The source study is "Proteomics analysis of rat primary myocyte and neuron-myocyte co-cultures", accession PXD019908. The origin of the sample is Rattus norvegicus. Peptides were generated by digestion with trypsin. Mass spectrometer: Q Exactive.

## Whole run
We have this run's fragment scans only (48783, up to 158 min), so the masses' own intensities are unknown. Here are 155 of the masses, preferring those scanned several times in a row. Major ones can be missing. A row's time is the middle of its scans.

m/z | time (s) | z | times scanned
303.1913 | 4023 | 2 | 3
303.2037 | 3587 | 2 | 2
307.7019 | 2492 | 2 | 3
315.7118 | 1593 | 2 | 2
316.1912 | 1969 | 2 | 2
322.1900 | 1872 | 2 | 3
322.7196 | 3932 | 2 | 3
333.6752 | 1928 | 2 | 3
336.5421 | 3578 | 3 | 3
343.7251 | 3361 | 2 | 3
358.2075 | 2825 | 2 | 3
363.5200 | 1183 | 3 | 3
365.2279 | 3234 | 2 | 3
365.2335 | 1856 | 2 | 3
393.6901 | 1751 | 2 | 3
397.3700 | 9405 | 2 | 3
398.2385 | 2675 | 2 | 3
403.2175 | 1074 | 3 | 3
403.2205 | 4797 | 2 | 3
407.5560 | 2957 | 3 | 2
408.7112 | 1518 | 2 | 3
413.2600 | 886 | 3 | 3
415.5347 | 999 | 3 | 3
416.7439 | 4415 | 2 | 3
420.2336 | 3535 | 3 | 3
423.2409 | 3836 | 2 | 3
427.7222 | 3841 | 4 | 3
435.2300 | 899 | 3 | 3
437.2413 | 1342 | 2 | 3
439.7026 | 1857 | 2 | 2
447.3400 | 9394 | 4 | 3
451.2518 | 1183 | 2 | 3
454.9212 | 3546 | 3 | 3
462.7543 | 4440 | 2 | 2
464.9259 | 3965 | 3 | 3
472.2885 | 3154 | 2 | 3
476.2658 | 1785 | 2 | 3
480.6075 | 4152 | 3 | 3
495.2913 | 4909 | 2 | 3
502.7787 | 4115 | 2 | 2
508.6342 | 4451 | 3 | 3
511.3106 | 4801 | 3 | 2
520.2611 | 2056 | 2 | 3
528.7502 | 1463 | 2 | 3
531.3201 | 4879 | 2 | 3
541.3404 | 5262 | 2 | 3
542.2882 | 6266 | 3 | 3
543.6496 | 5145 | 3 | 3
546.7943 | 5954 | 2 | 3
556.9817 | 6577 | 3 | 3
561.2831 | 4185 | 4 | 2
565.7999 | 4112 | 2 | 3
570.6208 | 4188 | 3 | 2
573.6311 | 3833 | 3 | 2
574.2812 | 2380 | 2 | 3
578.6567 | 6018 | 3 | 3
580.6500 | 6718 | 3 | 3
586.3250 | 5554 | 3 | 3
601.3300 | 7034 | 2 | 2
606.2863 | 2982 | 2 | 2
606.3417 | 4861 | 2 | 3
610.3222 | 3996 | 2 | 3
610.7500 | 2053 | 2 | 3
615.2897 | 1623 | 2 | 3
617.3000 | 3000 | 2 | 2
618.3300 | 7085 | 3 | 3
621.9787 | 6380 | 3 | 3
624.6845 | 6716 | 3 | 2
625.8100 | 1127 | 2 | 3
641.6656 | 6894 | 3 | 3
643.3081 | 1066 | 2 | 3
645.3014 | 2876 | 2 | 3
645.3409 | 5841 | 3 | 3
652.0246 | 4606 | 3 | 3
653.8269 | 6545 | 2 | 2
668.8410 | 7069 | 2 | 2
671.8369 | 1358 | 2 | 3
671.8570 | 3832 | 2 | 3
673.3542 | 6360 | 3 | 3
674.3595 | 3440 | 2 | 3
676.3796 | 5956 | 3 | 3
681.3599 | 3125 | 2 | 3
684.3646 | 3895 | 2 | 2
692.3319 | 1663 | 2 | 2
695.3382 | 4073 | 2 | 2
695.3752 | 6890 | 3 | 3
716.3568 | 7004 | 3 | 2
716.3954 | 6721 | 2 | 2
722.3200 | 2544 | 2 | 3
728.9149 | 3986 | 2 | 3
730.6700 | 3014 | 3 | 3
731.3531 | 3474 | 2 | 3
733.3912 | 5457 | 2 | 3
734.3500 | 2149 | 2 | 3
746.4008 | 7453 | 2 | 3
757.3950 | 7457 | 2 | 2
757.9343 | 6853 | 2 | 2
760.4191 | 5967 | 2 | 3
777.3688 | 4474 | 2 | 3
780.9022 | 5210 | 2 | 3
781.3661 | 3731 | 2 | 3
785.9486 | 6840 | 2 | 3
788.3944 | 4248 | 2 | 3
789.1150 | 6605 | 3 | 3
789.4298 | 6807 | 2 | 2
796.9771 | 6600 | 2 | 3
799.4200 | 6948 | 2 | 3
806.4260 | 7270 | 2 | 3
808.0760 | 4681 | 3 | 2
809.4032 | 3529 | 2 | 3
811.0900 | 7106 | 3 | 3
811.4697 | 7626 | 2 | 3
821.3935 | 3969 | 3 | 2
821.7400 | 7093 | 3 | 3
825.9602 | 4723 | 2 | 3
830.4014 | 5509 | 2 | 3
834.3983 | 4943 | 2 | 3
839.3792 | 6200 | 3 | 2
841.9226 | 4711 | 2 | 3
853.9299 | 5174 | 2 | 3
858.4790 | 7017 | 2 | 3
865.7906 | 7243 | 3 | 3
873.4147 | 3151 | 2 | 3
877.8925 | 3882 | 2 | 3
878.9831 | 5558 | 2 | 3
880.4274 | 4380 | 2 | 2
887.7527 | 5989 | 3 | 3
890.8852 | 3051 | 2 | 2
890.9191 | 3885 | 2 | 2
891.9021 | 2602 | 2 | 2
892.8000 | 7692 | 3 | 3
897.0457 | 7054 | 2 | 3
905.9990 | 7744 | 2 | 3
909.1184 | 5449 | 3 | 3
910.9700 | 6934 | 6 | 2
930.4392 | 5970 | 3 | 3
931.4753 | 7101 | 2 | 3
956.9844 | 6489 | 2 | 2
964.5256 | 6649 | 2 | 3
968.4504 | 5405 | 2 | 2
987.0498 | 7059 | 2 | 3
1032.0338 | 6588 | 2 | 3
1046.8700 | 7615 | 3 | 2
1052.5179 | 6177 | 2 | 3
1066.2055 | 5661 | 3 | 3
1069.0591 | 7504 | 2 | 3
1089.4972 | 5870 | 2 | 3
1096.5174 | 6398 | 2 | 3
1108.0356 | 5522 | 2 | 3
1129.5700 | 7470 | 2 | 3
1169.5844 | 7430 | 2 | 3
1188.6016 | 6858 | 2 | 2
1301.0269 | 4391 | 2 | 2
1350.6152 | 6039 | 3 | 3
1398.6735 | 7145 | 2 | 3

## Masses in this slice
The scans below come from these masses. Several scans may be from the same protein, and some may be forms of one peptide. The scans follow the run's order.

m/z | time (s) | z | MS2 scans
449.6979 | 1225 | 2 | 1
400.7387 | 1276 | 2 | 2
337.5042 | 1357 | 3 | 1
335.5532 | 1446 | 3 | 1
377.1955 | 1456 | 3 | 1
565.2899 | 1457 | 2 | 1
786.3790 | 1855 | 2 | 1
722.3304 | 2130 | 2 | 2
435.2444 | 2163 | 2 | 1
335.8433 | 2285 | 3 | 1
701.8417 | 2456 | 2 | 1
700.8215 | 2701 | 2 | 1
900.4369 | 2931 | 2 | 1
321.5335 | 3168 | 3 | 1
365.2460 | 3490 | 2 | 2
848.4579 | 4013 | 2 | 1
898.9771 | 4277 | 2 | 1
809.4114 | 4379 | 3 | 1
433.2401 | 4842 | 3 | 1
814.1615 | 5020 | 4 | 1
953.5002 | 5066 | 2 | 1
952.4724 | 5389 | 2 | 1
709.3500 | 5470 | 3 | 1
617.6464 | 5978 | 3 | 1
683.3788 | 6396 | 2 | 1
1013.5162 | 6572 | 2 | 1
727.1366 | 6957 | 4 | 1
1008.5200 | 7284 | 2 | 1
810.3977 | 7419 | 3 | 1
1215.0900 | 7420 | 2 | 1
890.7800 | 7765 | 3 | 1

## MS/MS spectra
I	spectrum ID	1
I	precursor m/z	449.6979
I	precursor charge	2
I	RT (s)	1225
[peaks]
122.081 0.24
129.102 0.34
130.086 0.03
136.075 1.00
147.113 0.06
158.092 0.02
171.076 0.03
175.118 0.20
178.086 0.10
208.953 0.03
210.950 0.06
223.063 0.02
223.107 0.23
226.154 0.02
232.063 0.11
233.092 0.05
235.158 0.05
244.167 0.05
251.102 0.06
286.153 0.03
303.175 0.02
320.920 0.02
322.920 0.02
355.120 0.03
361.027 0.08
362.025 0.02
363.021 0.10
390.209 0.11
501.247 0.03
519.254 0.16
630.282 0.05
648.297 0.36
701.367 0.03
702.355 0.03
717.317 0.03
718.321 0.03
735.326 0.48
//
Ranked matches:
- YSEESQR [99%]
Source protein: Oxidized low-density lipoprotein receptor 1 (Olr1, O70156)
Identified fragments: [(175.118, "y1"), (303.175, "y2"), (390.209, "y3"), (519.254, "y4"), (648.297, "y5"), (735.326, "y6"), (251.102, "b2"), (158.092, "y1-NH3"), (286.153, "y2-NH3"), (630.282, "y5-H2O"), (717.317, "y6-H2O"), (233.092, "b2-H2O"), (223.107, "a2"), (136.075, "imm. Y")]

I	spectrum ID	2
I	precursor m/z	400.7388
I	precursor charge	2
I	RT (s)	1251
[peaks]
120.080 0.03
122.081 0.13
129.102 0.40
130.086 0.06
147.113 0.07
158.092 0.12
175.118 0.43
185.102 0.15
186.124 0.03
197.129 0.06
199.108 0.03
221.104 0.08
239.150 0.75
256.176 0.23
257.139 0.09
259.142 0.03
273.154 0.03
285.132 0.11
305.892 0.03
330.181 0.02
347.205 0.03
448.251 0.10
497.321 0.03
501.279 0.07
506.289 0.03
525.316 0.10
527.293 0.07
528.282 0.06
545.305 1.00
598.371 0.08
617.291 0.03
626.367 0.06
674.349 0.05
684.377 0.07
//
Ranked matches:
- VRPTATR [99%]
Source protein: Inositol-3-phosphate synthase 1 (Isyna1, Q6AYK3)
Identified fragments: [(175.118, "y1"), (347.205, "y3"), (448.251, "y4"), (545.305, "y5"), (273.154, "y5++"), (256.176, "b2"), (525.316, "b5"), (626.367, "b6"), (158.092, "y1-NH3"), (259.142, "y2-NH3"), (330.181, "y3-NH3"), (527.293, "y5-H2O"), (528.282, "y5-NH3"), (684.377, "y6-NH3"), (239.150, "b2-NH3"), (497.321, "a5"), (598.371, "a6"), (199.108, "internal-PT")]

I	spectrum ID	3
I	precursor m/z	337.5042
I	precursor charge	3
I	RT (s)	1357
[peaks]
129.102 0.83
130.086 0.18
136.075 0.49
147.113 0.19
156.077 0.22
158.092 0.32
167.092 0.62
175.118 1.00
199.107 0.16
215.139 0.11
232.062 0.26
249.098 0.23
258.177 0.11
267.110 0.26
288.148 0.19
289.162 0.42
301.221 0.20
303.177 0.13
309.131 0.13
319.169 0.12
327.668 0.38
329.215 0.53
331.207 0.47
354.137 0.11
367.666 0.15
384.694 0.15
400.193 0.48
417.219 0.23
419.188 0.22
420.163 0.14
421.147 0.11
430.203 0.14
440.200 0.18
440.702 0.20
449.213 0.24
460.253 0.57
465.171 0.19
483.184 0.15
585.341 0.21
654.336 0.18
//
Ranked matches:
- LENGHGLDR [99%]
Source protein: Protein piccolo (Pclo, Q9JKS6)
Identified fragments: [(175.118, "y1"), (460.253, "y4"), (654.336, "y6"), (327.668, "y6++"), (384.694, "y7++"), (449.213, "y8++"), (158.092, "y1-NH3"), (440.200, "y8-H2O++"), (440.702, "y8-NH3++"), (215.139, "a2"), (309.131, "internal-NGH")]

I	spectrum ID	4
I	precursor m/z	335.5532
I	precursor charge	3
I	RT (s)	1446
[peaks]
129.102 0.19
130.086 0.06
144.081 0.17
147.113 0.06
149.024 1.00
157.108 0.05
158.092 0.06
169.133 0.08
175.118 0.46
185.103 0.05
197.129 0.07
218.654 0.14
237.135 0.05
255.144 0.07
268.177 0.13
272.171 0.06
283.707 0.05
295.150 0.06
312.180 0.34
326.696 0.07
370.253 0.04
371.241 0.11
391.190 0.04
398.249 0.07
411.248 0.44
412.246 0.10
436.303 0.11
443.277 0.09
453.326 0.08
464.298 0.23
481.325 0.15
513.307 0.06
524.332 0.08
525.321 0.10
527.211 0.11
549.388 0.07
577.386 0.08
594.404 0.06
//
Ranked matches:
- KRPVIVHR [99%]
Source protein: Threonine--tRNA ligase 1, cytoplasmic (Tars1, Q5XHY5)
Identified fragments: [(175.118, "y1"), (312.180, "y2"), (411.248, "y3"), (524.332, "y4"), (481.325, "b4"), (594.404, "b5"), (157.108, "y1-H2O"), (158.092, "y1-NH3"), (295.150, "y2-NH3"), (268.177, "b2-NH3"), (464.298, "b4-NH3"), (577.386, "b5-NH3")]

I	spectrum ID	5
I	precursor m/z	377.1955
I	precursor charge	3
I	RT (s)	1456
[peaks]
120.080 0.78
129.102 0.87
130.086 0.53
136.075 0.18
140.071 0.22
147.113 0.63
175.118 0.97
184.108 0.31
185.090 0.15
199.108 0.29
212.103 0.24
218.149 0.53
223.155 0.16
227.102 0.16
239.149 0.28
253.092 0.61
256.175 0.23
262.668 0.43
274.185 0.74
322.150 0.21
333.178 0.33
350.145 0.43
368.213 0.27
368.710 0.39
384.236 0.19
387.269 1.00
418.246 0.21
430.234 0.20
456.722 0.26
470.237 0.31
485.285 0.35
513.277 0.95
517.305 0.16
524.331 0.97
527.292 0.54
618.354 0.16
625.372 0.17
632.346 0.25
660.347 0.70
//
Ranked matches:
- VRQEFHDAK [99%]
Source protein: Threonine--tRNA ligase 1, cytoplasmic (Tars1, Q5XHY5)
Identified fragments: [(147.113, "y1"), (218.149, "y2"), (333.178, "y3"), (470.237, "y4"), (256.175, "b2"), (384.236, "b3"), (513.277, "b4"), (660.347, "b5"), (456.722, "b7++"), (129.102, "y1-H2O"), (130.086, "y1-NH3"), (239.149, "b2-NH3"), (120.080, "b2-NH3++"), (184.108, "b3-NH3++"), (485.285, "a4")]

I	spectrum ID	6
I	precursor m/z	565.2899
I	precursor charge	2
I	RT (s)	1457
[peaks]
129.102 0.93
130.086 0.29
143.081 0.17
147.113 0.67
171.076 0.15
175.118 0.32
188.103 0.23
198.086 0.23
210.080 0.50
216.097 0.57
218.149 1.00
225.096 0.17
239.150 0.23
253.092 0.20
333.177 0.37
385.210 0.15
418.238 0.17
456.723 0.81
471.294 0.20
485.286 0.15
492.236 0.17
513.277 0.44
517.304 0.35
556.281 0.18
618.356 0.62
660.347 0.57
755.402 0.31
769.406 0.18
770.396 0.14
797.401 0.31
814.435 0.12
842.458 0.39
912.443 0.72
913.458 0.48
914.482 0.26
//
Same neutral mass as scan 5, at another charge and at about the same time. Shared peaks include scan 5's b4, b5, b7++, y1, y2 and y3.
Ranked matches:
- VRQEFHDAK [99%]
Source protein: Threonine--tRNA ligase 1, cytoplasmic (Tars1, Q5XHY5)
Identified fragments: [(147.113, "y1"), (218.149, "y2"), (333.177, "y3"), (513.277, "b4"), (660.347, "b5"), (797.401, "b6"), (912.443, "b7"), (456.723, "b7++"), (492.236, "b8++"), (129.102, "y1-H2O"), (130.086, "y1-NH3"), (239.150, "b2-NH3"), (485.286, "a4"), (769.406, "a6"), (556.281, "precursor-H2O++"), (225.096, "internal-HD-CO"), (253.092, "internal-HD")]

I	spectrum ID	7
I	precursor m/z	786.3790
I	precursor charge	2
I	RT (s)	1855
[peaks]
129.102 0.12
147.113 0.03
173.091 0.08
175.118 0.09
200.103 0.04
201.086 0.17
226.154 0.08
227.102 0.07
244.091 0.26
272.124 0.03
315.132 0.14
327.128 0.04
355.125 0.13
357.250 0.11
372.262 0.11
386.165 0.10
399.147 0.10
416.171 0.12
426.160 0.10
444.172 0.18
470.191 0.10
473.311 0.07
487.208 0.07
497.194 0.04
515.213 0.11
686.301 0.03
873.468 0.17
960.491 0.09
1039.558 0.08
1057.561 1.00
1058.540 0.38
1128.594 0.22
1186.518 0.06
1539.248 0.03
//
Ranked matches:
- AEDGAAPSPSSETPKK [99%]
Source protein: Myristoylated alanine-rich C-kinase substrate (Marcks, P30009)
Identified fragments: [(147.113, "y1"), (372.262, "y3"), (473.311, "y4"), (873.468, "y8"), (960.491, "y9"), (1057.561, "y10"), (1128.594, "y11"), (201.086, "b2"), (444.172, "b5"), (515.213, "b6"), (129.102, "y1-H2O"), (1039.558, "y10-H2O"), (355.125, "b4-H2O"), (426.160, "b5-H2O"), (497.194, "b6-H2O"), (173.091, "a2"), (200.103, "internal-GAA"), (226.154, "internal-PK"), (244.091, "internal-DGA"), (272.124, "internal-SPS"), (315.132, "internal-DGAA")]

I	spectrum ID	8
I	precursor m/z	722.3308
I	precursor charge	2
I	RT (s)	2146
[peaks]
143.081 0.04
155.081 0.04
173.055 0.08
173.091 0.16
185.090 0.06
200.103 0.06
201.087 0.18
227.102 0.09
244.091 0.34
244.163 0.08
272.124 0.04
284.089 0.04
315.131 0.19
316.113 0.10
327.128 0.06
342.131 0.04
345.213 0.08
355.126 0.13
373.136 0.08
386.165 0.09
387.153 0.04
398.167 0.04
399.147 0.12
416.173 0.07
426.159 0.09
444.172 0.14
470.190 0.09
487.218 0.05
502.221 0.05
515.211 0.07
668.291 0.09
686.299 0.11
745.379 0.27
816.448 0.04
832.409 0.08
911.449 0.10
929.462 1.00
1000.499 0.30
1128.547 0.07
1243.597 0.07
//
Against scan 7, the neutral mass is about 128.10 Da lighter. Shared peaks include scan 7's b2, b5 and b6. Moved by the same mass: that scan's y3 to 244.163 (y2 here), y4 to 345.213 (y3 here), y8 to 745.379 (y7 here), y9 to 832.409 (y8 here), y10 to 929.462 (y9 here).
Ranked matches:
- AEDGAAPSPSSETPK [99%]
Source protein: Myristoylated alanine-rich C-kinase substrate (Marcks, P30009)
Identified fragments: [(244.163, "y2"), (345.213, "y3"), (745.379, "y7"), (832.409, "y8"), (929.462, "y9"), (1000.499, "y10"), (1128.547, "y12"), (1243.597, "y13"), (201.087, "b2"), (316.113, "b3"), (373.136, "b4"), (444.172, "b5"), (515.211, "b6"), (911.449, "y9-H2O"), (355.126, "b4-H2O"), (426.159, "b5-H2O"), (173.091, "a2"), (487.218, "a6"), (143.081, "internal-AA"), (173.055, "internal-DG"), (200.103, "internal-GAA"), (244.091, "internal-DGA"), (272.124, "internal-SPS"), (315.131, "internal-DGAA")]

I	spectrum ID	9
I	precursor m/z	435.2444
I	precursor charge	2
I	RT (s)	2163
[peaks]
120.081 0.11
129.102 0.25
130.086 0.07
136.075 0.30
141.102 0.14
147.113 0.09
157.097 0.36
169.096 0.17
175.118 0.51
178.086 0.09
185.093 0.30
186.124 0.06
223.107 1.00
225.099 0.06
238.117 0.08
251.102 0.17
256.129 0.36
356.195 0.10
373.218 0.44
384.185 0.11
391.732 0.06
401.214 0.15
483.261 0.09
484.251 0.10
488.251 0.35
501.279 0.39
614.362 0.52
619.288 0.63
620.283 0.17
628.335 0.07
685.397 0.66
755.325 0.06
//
Ranked matches:
- SPALQPTR [99%]
Source protein: Actin-binding LIM protein 1 (Ablim1, A0A8I6A592)
Identified fragments: [(175.118, "y1"), (373.218, "y3"), (501.279, "y4"), (614.362, "y5"), (685.397, "y6"), (391.732, "y7++"), (185.093, "b2"), (256.129, "b3"), (356.195, "y3-NH3"), (483.261, "y4-H2O"), (484.251, "y4-NH3"), (238.117, "b3-H2O"), (157.097, "a2"), (141.102, "internal-PA-CO"), (169.096, "internal-PA")]

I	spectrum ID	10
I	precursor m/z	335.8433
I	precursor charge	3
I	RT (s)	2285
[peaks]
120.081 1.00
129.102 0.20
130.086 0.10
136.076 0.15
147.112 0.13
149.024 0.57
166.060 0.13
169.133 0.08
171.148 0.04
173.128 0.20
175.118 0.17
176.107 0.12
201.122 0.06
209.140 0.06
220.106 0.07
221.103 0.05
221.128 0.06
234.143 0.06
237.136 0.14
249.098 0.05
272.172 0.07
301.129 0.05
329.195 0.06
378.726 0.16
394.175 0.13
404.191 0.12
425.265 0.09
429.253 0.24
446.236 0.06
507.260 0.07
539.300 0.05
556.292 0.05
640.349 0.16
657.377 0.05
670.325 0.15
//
Ranked matches:
- VVHYLC(+57.02)SK [99%]
Source protein: Lysosomal phospholipase A and acyltransferase (Pla2g15, Q675A5)
Identified fragments: [(147.112, "y1"), (234.143, "y2"), (394.175, "y3"), (507.260, "y4"), (670.325, "y5"), (404.191, "y6++"), (129.102, "y1-H2O"), (130.086, "y1-NH3"), (171.148, "a2"), (136.076, "imm. Y")]

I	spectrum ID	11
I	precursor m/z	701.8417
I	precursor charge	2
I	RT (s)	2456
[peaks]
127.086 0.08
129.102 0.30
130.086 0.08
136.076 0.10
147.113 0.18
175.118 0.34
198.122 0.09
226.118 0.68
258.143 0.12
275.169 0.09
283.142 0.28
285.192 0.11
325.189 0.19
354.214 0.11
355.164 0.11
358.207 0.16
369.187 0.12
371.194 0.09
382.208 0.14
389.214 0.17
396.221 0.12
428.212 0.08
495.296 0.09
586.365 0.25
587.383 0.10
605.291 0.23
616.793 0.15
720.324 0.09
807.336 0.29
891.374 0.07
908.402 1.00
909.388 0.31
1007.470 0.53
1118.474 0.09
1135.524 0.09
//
Ranked matches:
- LGPQVTSDSENQK [99%]
Source protein: Sorbin and SH3 domain containing 1 (Sorbs1, A0A8I6AFH7)
Identified fragments: [(147.113, "y1"), (275.169, "y2"), (389.214, "y3"), (605.291, "y5"), (720.324, "y6"), (807.336, "y7"), (908.402, "y8"), (1007.470, "y9"), (1135.524, "y10"), (616.793, "y11++"), (396.221, "b4"), (495.296, "b5"), (129.102, "y1-H2O"), (130.086, "y1-NH3"), (258.143, "y2-NH3"), (891.374, "y8-NH3"), (1118.474, "y10-NH3"), (198.122, "internal-PQ-CO"), (226.118, "internal-PQ"), (283.142, "internal-GPQ"), (325.189, "internal-PQV"), (382.208, "internal-GPQV")]

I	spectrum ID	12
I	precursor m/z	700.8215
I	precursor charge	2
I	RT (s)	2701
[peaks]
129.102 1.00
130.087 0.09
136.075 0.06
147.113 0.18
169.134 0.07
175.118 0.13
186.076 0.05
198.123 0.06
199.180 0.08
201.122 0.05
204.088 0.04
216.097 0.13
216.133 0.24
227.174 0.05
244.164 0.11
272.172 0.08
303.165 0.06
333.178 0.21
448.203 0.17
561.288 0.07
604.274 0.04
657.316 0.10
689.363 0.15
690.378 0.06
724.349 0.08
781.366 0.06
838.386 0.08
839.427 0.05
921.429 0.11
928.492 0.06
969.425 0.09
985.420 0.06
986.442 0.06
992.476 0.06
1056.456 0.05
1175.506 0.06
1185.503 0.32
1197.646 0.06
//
Ranked matches:
- SKSEMNYIDGEK [99%]
Source protein: Sorbin and SH3 domain containing 1 (Sorbs1, A0A8I6AFH7)
Identified fragments: [(147.113, "y1"), (333.178, "y3"), (448.203, "y4"), (561.288, "y5"), (724.349, "y6"), (838.386, "y7"), (969.425, "y8"), (1185.503, "y10"), (657.316, "y11++"), (216.133, "b2"), (303.165, "b3"), (129.102, "y1-H2O"), (130.087, "y1-NH3"), (198.123, "b2-H2O"), (136.075, "imm. Y")]
Looks chimeric with: GASQAGM(+15.99)TGYGMPR (2+, m/z 700.31): y1 175.118, b3 216.097, y2 272.172, y7 781.366, y9 985.420, y10 1056.456

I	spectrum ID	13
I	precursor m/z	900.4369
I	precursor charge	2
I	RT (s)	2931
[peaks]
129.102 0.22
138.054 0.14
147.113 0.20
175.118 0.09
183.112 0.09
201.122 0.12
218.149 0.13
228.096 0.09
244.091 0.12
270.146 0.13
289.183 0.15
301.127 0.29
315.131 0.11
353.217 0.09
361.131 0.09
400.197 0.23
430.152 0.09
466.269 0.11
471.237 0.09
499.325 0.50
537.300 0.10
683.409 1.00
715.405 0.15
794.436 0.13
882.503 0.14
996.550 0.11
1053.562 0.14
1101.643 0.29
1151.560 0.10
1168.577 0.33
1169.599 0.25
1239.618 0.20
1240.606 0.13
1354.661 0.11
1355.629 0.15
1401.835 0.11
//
Ranked matches:
- LSSSADAN(+0.98)GNAQPSPLAAK [98%]
Source protein: Sorbin and SH3 domain containing 1 (Sorbs1, A0A8I6AFH7)
Identified fragments: [(147.113, "y1"), (218.149, "y2"), (289.183, "y3"), (499.325, "y5"), (683.409, "y7"), (882.503, "y9"), (996.550, "y10"), (1053.562, "y11"), (1168.577, "y12"), (1239.618, "y13"), (1354.661, "y14"), (201.122, "b2"), (129.102, "y1-H2O"), (794.436, "y8-NH3"), (1151.560, "y12-NH3"), (183.112, "b2-H2O"), (270.146, "b3-H2O"), (244.091, "internal-AN(+0.98)G"), (353.217, "internal-PLAA"), (361.131, "internal-SSAD"), (537.300, "internal-PSPLAA")]

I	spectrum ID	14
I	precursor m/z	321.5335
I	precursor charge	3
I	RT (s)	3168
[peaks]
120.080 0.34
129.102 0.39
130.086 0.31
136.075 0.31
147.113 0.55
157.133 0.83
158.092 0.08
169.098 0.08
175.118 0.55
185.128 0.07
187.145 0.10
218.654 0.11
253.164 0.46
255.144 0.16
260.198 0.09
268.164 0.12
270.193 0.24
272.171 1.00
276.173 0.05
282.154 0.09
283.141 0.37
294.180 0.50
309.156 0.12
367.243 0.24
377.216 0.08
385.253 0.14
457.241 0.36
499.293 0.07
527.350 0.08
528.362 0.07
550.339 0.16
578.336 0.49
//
Ranked matches:
- LRPPNIPR [99%]
Source protein: Actin-binding LIM protein 1 (Ablim1, A0A8I6A592)
Identified fragments: [(175.118, "y1"), (272.171, "y2"), (385.253, "y3"), (499.293, "y4"), (270.193, "b2"), (367.243, "b3"), (578.336, "b5"), (158.092, "y1-NH3"), (255.144, "y2-NH3"), (253.164, "b2-NH3"), (550.339, "a5"), (309.156, "internal-PPN")]

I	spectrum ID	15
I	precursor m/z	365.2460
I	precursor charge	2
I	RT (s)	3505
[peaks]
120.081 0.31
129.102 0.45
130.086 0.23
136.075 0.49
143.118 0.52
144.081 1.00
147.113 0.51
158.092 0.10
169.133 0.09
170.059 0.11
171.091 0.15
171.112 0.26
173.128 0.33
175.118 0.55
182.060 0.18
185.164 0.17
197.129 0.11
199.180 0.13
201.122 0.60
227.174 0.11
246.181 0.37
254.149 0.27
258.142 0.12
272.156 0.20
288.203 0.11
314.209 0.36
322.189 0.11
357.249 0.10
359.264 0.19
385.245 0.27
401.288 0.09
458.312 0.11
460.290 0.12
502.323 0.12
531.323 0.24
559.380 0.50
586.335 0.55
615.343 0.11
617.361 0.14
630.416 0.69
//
Ranked matches:
- VASLLVK [99%]
Source protein: Hypoxanthine-guanine phosphoribosyltransferase (Hprt1, P27605)
Identified fragments: [(147.113, "y1"), (246.181, "y2"), (359.264, "y3"), (559.380, "y5"), (630.416, "y6"), (171.112, "b2"), (258.142, "b3"), (129.102, "y1-H2O"), (130.086, "y1-NH3"), (143.118, "a2"), (385.245, "internal-ASLL")]

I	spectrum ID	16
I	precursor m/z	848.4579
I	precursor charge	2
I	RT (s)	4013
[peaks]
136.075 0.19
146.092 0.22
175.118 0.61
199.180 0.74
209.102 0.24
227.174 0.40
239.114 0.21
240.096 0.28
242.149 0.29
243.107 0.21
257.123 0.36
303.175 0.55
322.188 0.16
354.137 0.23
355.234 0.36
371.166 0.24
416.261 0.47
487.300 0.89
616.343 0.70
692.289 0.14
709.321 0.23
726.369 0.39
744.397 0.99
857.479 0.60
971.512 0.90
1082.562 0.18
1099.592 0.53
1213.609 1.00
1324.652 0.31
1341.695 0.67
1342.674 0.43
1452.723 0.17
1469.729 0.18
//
Ranked matches:
- LLQQNQNLQEALQR [99%]
Source protein: Oxidized low-density lipoprotein receptor 1 (Olr1, O70156)
Identified fragments: [(175.118, "y1"), (303.175, "y2"), (416.261, "y3"), (487.300, "y4"), (616.343, "y5"), (744.397, "y6"), (857.479, "y7"), (971.512, "y8"), (1099.592, "y9"), (1213.609, "y10"), (1341.695, "y11"), (1469.729, "y12"), (227.174, "b2"), (355.234, "b3"), (1082.562, "y9-NH3"), (1324.652, "y11-NH3"), (1452.723, "y12-NH3"), (726.369, "y12-H2O++"), (199.180, "a2"), (242.149, "internal-LQ"), (243.107, "internal-QN"), (257.123, "internal-QQ"), (371.166, "internal-QQN")]

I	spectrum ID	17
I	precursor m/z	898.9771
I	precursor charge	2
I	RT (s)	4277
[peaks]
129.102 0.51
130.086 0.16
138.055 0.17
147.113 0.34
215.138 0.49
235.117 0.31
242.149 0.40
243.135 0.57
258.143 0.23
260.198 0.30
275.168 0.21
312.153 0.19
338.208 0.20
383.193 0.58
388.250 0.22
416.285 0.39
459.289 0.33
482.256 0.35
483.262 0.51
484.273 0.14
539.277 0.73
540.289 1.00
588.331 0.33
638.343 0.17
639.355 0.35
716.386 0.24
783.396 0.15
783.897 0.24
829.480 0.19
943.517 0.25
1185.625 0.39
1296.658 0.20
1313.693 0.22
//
Ranked matches:
- ELLQQNQNLQEALQK [99%]
Source protein: Oxidized low-density lipoprotein receptor 1 (Olr1, O70156)
Identified fragments: [(147.113, "y1"), (275.168, "y2"), (388.250, "y3"), (459.289, "y4"), (588.331, "y5"), (716.386, "y6"), (829.480, "y7"), (943.517, "y8"), (1185.625, "y10"), (1313.693, "y11"), (243.135, "b2"), (484.273, "b4"), (129.102, "y1-H2O"), (130.086, "y1-NH3"), (258.143, "y2-NH3"), (1296.658, "y11-NH3"), (338.208, "b3-H2O"), (215.138, "a2"), (242.149, "internal-LQ")]

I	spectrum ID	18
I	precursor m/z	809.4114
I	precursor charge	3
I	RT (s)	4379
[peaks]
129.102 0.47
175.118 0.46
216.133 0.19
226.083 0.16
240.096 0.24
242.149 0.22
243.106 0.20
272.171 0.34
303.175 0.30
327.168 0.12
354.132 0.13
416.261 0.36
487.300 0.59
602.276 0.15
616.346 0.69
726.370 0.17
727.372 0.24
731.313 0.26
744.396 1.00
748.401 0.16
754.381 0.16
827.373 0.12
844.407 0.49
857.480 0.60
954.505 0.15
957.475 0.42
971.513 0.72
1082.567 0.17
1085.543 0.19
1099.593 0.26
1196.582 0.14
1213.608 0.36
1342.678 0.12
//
Compared with scan 16, the neutral mass is about 730.31 Da heavier. Recurring here: that scan's y2, y3, y4, y5, y6, y7, y8 and y9. Moved by the same mass: scan 16's b2 to 957.475 (b8 here), b3 to 1085.543 (b9 here).
Ranked matches:
- SKEQEELLQQNQNLQEALQR [99%]
Source protein: Oxidized low-density lipoprotein receptor 1 (Olr1, O70156)
Identified fragments: [(175.118, "y1"), (303.175, "y2"), (416.261, "y3"), (487.300, "y4"), (616.346, "y5"), (744.396, "y6"), (857.480, "y7"), (971.513, "y8"), (1099.593, "y9"), (216.133, "b2"), (602.276, "b5"), (731.313, "b6"), (844.407, "b7"), (957.475, "b8"), (1085.543, "b9"), (1213.608, "b10"), (727.372, "y6-NH3"), (954.505, "y8-NH3"), (1082.567, "y9-NH3"), (726.370, "y12-H2O++"), (327.168, "b3-H2O"), (827.373, "b7-NH3"), (1196.582, "b10-NH3"), (242.149, "internal-LQ"), (243.106, "internal-QN")]

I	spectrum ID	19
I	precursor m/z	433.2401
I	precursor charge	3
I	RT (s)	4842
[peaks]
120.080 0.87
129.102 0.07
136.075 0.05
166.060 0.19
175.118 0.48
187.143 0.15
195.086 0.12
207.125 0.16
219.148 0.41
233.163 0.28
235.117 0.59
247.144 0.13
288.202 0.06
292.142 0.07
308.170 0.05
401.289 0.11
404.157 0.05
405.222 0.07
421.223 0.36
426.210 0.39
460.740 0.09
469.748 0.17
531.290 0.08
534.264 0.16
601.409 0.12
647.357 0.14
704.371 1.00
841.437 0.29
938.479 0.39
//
Ranked matches:
- VFIPHGLIMDR [99%]
Source protein: Hypoxanthine-guanine phosphoribosyltransferase (Hprt1, P27605)
Identified fragments: [(175.118, "y1"), (534.264, "y4"), (647.357, "y5"), (704.371, "y6"), (841.437, "y7"), (421.223, "y7++"), (938.479, "y8"), (469.748, "y8++"), (247.144, "b2"), (404.157, "y3-NH3"), (460.740, "y8-H2O++"), (219.148, "a2"), (195.086, "internal-HG"), (207.125, "internal-PH-CO"), (235.117, "internal-PH"), (292.142, "internal-PHG"), (308.170, "internal-HGL"), (405.222, "internal-IPHG"), (120.080, "imm. F")]

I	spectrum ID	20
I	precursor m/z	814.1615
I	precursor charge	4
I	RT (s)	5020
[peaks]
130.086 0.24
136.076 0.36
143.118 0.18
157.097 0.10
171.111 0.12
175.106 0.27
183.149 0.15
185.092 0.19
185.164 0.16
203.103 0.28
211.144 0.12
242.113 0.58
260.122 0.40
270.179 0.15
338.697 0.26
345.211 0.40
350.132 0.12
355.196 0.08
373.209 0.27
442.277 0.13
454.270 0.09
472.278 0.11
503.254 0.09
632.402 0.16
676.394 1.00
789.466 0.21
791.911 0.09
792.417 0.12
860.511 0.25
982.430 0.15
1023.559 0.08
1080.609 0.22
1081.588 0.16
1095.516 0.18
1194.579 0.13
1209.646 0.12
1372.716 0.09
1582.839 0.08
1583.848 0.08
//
Ranked matches: none found

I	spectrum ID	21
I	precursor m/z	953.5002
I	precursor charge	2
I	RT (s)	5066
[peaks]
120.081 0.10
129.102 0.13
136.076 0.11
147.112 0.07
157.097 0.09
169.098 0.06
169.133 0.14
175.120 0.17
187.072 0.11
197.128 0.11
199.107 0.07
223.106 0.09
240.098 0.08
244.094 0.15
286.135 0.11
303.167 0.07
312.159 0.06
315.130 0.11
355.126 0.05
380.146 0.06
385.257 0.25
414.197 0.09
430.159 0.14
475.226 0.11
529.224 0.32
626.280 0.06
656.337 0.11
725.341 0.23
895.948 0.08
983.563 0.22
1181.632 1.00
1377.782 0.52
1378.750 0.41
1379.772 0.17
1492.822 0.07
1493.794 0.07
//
Ranked matches:
- VGEQDPVPTPAELTSPIR [99%]
Source protein: Sorbin and SH3 domain containing 1 (Sorbs1, A0A8I6AFH7)
Identified fragments: [(175.120, "y1"), (385.257, "y3"), (983.563, "y9"), (1181.632, "y11"), (1377.782, "y13"), (1492.822, "y14"), (157.097, "b2"), (286.135, "b3"), (414.197, "b4"), (529.224, "b5"), (626.280, "b6"), (725.341, "b7"), (129.102, "a2"), (169.098, "internal-PA"), (169.133, "internal-PV-CO"), (187.072, "internal-GE"), (197.128, "internal-PV"), (199.107, "internal-PT"), (244.094, "internal-QD"), (315.130, "internal-GEQ"), (430.159, "internal-GEQD")]

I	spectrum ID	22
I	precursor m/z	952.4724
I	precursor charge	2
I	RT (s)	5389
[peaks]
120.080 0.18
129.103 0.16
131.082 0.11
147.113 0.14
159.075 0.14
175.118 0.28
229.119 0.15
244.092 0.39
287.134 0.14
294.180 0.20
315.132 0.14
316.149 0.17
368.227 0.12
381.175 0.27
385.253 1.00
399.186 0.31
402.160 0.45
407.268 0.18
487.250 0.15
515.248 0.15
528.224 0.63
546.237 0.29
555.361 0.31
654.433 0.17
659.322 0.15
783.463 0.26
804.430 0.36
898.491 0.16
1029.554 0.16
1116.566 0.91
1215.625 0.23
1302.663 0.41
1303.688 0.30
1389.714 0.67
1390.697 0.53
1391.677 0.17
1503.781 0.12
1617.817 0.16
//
Ranked matches:
- SAQDLSSVSMDEVGIPLR [99%]
Source protein: Sorbin and SH3 domain containing 1 (Sorbs1, A0A8I6AFH7)
Identified fragments: [(175.118, "y1"), (385.253, "y3"), (555.361, "y5"), (654.433, "y6"), (783.463, "y7"), (898.491, "y8"), (1029.554, "y9"), (1116.566, "y10"), (1215.625, "y11"), (1302.663, "y12"), (1389.714, "y13"), (1617.817, "y15"), (159.075, "b2"), (287.134, "b3"), (402.160, "b4"), (515.248, "b5"), (368.227, "y3-NH3"), (131.082, "a2"), (487.250, "a5"), (229.119, "internal-DL"), (244.092, "internal-QD"), (316.149, "internal-DLS")]

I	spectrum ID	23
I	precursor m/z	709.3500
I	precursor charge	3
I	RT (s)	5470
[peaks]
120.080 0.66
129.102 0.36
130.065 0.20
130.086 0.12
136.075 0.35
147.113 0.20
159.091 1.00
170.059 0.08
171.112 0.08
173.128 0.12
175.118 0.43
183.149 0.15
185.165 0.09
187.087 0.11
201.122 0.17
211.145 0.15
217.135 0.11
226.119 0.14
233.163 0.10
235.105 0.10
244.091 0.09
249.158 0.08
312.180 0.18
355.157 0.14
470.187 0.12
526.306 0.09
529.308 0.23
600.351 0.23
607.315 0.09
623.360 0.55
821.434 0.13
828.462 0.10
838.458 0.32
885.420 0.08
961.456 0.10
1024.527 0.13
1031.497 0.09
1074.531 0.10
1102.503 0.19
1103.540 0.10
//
Ranked matches:
- LPFPQEDGFAWQSPTIHR [90%]
Source protein: Sorbin and SH3 domain containing 1 (Sorbs1, A0A8I6AFH7)
Identified fragments: [(175.118, "y1"), (312.180, "y2"), (526.306, "y4"), (623.360, "y5"), (838.458, "y7"), (1024.527, "y8"), (211.145, "b2"), (1031.497, "b9"), (1102.503, "b10"), (821.434, "y7-NH3"), (183.149, "a2"), (226.119, "internal-PQ"), (355.157, "internal-PQE"), (470.187, "internal-PQED"), (120.080, "imm. F"), (159.091, "imm. W")]

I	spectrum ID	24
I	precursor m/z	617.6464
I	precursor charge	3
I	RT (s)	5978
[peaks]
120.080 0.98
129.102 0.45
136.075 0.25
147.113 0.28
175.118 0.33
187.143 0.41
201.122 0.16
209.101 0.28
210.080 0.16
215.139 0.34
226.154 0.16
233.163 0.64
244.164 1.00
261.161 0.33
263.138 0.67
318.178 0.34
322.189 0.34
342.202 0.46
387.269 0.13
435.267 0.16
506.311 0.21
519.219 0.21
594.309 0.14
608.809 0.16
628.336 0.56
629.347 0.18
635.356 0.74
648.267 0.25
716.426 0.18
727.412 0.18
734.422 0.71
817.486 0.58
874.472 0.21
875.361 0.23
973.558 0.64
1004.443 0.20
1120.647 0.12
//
Ranked matches:
- AHLLAEVIENLEC(+57.02)DPK [99%]
Source protein: m7GpppX diphosphatase (Dcps, Q8K4F7)
Identified fragments: [(147.113, "y1"), (244.164, "y2"), (519.219, "y4"), (648.267, "y5"), (1004.443, "y8"), (608.809, "y10++"), (209.101, "b2"), (322.189, "b3"), (435.267, "b4"), (506.311, "b5"), (635.356, "b6"), (318.178, "b6++"), (734.422, "b7"), (129.102, "y1-H2O"), (226.154, "y2-H2O"), (342.202, "internal-EVI")]

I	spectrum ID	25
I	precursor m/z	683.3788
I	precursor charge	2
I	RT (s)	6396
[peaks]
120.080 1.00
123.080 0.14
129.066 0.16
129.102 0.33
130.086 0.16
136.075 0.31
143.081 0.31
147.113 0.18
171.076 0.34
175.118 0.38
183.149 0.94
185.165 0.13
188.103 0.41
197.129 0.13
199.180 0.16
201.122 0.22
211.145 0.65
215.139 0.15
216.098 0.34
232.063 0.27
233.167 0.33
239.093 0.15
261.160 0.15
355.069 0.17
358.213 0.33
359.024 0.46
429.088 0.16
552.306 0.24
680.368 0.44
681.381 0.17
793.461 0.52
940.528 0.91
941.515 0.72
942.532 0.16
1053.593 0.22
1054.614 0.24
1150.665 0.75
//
Ranked matches:
- NTPLFLQYLTR [99%]
Source protein: Cytosolic endo-beta-N-acetylglucosaminidase (Engase, A6HL61)
Identified fragments: [(175.118, "y1"), (552.306, "y4"), (680.368, "y5"), (793.461, "y6"), (940.528, "y7"), (1053.593, "y8"), (1150.665, "y9"), (216.098, "b2"), (188.103, "a2"), (183.149, "internal-PL-CO"), (197.129, "internal-LT-H2O"), (211.145, "internal-PL"), (215.139, "internal-LT"), (261.160, "internal-LF"), (358.213, "internal-PLF"), (120.080, "imm. F"), (136.075, "imm. Y")]

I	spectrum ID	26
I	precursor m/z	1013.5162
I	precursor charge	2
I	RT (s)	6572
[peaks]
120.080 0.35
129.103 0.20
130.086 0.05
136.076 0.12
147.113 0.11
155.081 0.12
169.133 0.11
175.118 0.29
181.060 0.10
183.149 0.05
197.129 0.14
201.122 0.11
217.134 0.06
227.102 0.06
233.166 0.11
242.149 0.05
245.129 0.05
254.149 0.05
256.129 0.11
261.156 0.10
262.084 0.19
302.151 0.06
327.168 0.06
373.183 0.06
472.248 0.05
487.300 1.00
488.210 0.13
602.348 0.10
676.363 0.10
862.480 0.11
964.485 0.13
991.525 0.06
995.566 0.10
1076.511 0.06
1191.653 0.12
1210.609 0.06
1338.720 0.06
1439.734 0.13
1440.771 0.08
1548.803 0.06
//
Ranked matches:
- VPGFGETFSLEFLDPSKR [99%]
Source protein: Lysosomal phospholipase A and acyltransferase (Pla2g15, Q675A5)
Identified fragments: [(175.118, "y1"), (487.300, "y4"), (862.480, "y7"), (991.525, "y8"), (1191.653, "y10"), (1338.720, "y11"), (1439.734, "y12"), (197.129, "b2"), (254.149, "b3"), (169.133, "a2"), (155.081, "internal-PG"), (201.122, "internal-SL"), (302.151, "internal-PGF"), (120.080, "imm. F")]

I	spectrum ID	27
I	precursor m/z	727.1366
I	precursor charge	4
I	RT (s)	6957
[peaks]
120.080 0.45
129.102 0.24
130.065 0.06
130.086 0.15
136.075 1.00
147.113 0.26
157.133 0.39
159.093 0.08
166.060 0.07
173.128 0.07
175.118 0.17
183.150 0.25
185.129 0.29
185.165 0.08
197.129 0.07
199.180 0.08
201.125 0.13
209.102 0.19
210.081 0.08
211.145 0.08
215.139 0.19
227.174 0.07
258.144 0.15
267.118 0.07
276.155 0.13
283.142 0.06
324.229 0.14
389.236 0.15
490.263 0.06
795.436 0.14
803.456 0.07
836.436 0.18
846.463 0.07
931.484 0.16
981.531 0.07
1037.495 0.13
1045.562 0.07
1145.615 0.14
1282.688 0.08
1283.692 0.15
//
Ranked matches:
- LAIIHC(+57.02)AGYSDPILVHTLWQDIIEK [90%]
Source protein: Nuclear pore complex protein Nup155 (Nup155, P37199)
Identified fragments: [(147.113, "y1"), (276.155, "y2"), (389.236, "y3"), (931.484, "y7"), (1145.615, "y9"), (1282.688, "y10"), (185.129, "b2"), (836.436, "b8"), (129.102, "y1-H2O"), (130.086, "y1-NH3"), (258.144, "y2-H2O"), (157.133, "a2"), (183.150, "internal-PI-CO"), (197.129, "internal-TL-H2O"), (199.180, "internal-II-CO"), (211.145, "internal-PI"), (215.139, "internal-TL"), (227.174, "internal-II"), (324.229, "internal-PIL"), (136.075, "imm. Y"), (159.093, "imm. W")]

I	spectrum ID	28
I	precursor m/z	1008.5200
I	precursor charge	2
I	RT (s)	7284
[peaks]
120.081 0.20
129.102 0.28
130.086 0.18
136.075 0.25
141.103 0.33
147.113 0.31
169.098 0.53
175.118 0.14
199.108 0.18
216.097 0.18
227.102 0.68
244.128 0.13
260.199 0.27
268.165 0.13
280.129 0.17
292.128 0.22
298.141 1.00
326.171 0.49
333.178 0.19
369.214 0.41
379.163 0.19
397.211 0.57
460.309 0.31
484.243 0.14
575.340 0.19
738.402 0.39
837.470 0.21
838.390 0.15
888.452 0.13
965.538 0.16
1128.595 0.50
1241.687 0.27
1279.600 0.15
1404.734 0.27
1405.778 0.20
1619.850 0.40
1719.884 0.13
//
Ranked matches:
- APEVSQYIYQVYDSILK [99%]
Source protein: AP-2 complex subunit beta (Ap2b1, P62944)
Identified fragments: [(147.113, "y1"), (260.199, "y2"), (460.309, "y4"), (575.340, "y5"), (738.402, "y6"), (837.470, "y7"), (965.538, "y8"), (1128.595, "y9"), (1241.687, "y10"), (1404.734, "y11"), (1619.850, "y13"), (169.098, "b2"), (298.141, "b3"), (397.211, "b4"), (484.243, "b5"), (888.452, "b8"), (129.102, "y1-H2O"), (130.086, "y1-NH3"), (280.129, "b3-H2O"), (141.103, "a2"), (369.214, "a4"), (199.108, "internal-PE-CO"), (216.097, "internal-SQ"), (227.102, "internal-PE"), (292.128, "internal-QY"), (326.171, "internal-PEV"), (379.163, "internal-SQY"), (136.075, "imm. Y")]

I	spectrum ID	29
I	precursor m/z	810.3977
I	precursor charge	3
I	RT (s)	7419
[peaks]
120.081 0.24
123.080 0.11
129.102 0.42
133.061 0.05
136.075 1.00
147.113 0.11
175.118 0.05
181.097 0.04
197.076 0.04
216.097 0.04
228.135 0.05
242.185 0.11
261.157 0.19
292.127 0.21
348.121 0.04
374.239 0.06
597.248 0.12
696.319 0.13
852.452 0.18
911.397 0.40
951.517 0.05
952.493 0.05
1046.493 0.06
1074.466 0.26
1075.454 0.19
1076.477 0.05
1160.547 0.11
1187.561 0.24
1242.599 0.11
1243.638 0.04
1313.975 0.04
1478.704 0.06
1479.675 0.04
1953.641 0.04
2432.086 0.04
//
Ranked matches:
- C(+39.99)RAPEVSQYIYQVYDSILKN [70%]
- something unlisted [30%]
Source protein: AP-2 complex subunit beta (Ap2b1, P62944), if the peptide is right
Identified fragments: [(133.061, "y1"), (261.157, "y2"), (374.239, "y3"), (852.452, "y7"), (951.517, "y8"), (597.248, "b5"), (696.319, "b6"), (911.397, "b8"), (1074.466, "b9"), (1187.561, "b10"), (216.097, "internal-SQ"), (228.135, "internal-QV"), (242.185, "internal-LK"), (136.075, "imm. Y")]

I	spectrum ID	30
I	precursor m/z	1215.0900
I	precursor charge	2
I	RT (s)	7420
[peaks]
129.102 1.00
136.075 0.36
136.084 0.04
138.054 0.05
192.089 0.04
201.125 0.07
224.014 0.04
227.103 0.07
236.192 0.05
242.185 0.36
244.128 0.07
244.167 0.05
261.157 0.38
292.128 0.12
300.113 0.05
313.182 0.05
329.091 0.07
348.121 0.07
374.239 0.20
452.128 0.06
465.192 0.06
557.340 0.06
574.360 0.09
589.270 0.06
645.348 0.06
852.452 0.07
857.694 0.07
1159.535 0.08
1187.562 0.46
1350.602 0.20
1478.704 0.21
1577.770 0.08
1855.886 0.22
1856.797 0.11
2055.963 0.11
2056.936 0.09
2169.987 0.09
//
Ranked matches:
- C(+39.99)RAPEVSQYIYQVYDSILKN [35%]
- something unlisted [65%]
Source protein: AP-2 complex subunit beta (Ap2b1, P62944), if the peptide is right
Identified fragments: [(261.157, "y2"), (374.239, "y3"), (574.360, "y5"), (852.452, "y7"), (300.113, "b2"), (1187.562, "b10"), (1350.602, "b11"), (1478.704, "b12"), (1577.770, "b13"), (2055.963, "b17"), (244.128, "y2-NH3"), (557.340, "y5-NH3"), (136.075, "imm. Y")]

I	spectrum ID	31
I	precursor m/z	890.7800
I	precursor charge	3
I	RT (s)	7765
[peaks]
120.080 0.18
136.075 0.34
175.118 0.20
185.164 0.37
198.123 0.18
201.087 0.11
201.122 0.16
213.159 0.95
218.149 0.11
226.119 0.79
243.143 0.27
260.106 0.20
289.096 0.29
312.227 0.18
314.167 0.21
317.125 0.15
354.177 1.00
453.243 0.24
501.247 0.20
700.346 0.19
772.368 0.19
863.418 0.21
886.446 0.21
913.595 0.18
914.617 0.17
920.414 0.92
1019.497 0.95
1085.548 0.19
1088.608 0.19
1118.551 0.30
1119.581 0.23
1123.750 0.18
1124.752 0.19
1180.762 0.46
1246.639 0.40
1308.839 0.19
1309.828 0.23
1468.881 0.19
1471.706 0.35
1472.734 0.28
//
Ranked matches:
- EALAQC(+57.02)VLAEIPQQVVGYFNTYR isolated at M+1 [65%]
- EALAQC(+57.02)VLAEIPQ(+0.98)QVVGYFNTYR [25%]
- EALAQC(+57.02)VLAEIPQQ(+0.98)VVGYFNTYR [10%]
Source protein: Copine 3 (Cpne3, D3ZLA3)
Identified fragments (first sequence): [(175.118, "y1"), (700.346, "y5"), (863.418, "y6"), (920.414, "y7"), (1019.497, "y8"), (1118.551, "y9"), (1246.639, "y10"), (1471.706, "y12"), (201.087, "b2"), (314.167, "b3"), (772.368, "b7"), (1085.548, "b10"), (501.247, "y8-H2O++"), (354.177, "internal-PQQ"), (453.243, "internal-PQQV"), (120.080, "imm. F"), (136.075, "imm. Y")]

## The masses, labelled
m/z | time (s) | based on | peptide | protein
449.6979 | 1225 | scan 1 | YSEESQR | Olr1
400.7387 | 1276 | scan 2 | VRPTATR | Isyna1
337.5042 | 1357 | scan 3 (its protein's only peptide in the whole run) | LENGHGLDR | Pclo (rests on one peptide)
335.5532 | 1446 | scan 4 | KRPVIVHR | Tars1
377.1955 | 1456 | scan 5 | VRQEFHDAK | Tars1
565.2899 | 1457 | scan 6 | VRQEFHDAK | Tars1
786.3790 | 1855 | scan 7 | AEDGAAPSPSSETPKK | Marcks
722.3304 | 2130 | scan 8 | AEDGAAPSPSSETPK | Marcks
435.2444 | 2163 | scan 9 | SPALQPTR | Ablim1
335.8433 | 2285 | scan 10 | VVHYLC(+57.02)SK | Pla2g15
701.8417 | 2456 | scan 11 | LGPQVTSDSENQK | Sorbs1
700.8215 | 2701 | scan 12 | SKSEMNYIDGEK | Sorbs1
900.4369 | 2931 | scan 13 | LSSSADAN(+0.98)GNAQPSPLAAK | Sorbs1
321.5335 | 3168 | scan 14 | LRPPNIPR | Ablim1
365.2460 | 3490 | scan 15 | VASLLVK | Hprt1
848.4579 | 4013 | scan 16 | LLQQNQNLQEALQR | Olr1
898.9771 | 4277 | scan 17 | ELLQQNQNLQEALQK | Olr1
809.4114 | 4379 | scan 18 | SKEQEELLQQNQNLQEALQR | Olr1
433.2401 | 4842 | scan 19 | VFIPHGLIMDR | Hprt1
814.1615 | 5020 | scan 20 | unknown | -
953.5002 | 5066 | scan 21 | VGEQDPVPTPAELTSPIR | Sorbs1
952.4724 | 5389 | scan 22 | SAQDLSSVSMDEVGIPLR | Sorbs1
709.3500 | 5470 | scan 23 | LPFPQEDGFAWQSPTIHR | Sorbs1
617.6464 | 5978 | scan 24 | AHLLAEVIENLEC(+57.02)DPK | Dcps
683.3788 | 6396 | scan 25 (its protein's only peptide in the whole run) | NTPLFLQYLTR | Engase (rests on one peptide)
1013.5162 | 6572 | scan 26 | VPGFGETFSLEFLDPSKR | Pla2g15
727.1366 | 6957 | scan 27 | LAIIHC(+57.02)AGYSDPILVHTLWQDIIEK | Nup155
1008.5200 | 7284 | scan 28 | APEVSQYIYQVYDSILK | Ap2b1
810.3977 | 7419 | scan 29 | C(+39.99)RAPEVSQYIYQVYDSILKN (uncertain) | Ap2b1, if the peptide is right
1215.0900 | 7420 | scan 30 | C(+39.99)RAPEVSQYIYQVYDSILKN (only a guess) | Ap2b1, if the peptide is right
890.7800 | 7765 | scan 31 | EALAQC(+57.02)VLAEIPQQVVGYFNTYR isolated at M+1 (uncertain) | Cpne3

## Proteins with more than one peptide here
- Scans 1, 16, 17 and 18: 4 peptides of Oxidized low-density lipoprotein receptor 1 (Olr1, O70156). These scans cover residues 122-135, 167-181, 185-191 and 208-227 of its 364 residues.
- Scans 4, 5 and 6: 2 peptides of Threonine--tRNA ligase 1, cytoplasmic (Tars1, Q5XHY5). These scans cover residues 556-563 and 609-617 of its 695 residues.
- Scans 7 and 8: 2 peptides of Myristoylated alanine-rich C-kinase substrate (Marcks, P30009). These scans cover residues 131-146 of its 309 residues.
- Scans 9 and 14: 2 peptides of Actin-binding LIM protein 1 (Ablim1, A0A8I6A592). These scans cover residues 283-290 and 308-315 of its 745 residues.
- Scans 10 and 26: 2 peptides of Lysosomal phospholipase A and acyltransferase (Pla2g15, Q675A5). These scans cover residues 60-67 and 115-132 of its 413 residues.
- Scans 11, 12, 13, 21, 22 and 23: 6 peptides of Sorbin and SH3 domain containing 1 (Sorbs1, A0A8I6AFH7). These scans cover residues 102-120, 142-159, 351-363, 566-583, 599-616 and 688-699 of its 1514 residues.
- Scans 15 and 19: 2 peptides of Hypoxanthine-guanine phosphoribosyltransferase (Hprt1, P27605). These scans cover residues 35-45 and 160-166 of its 218 residues.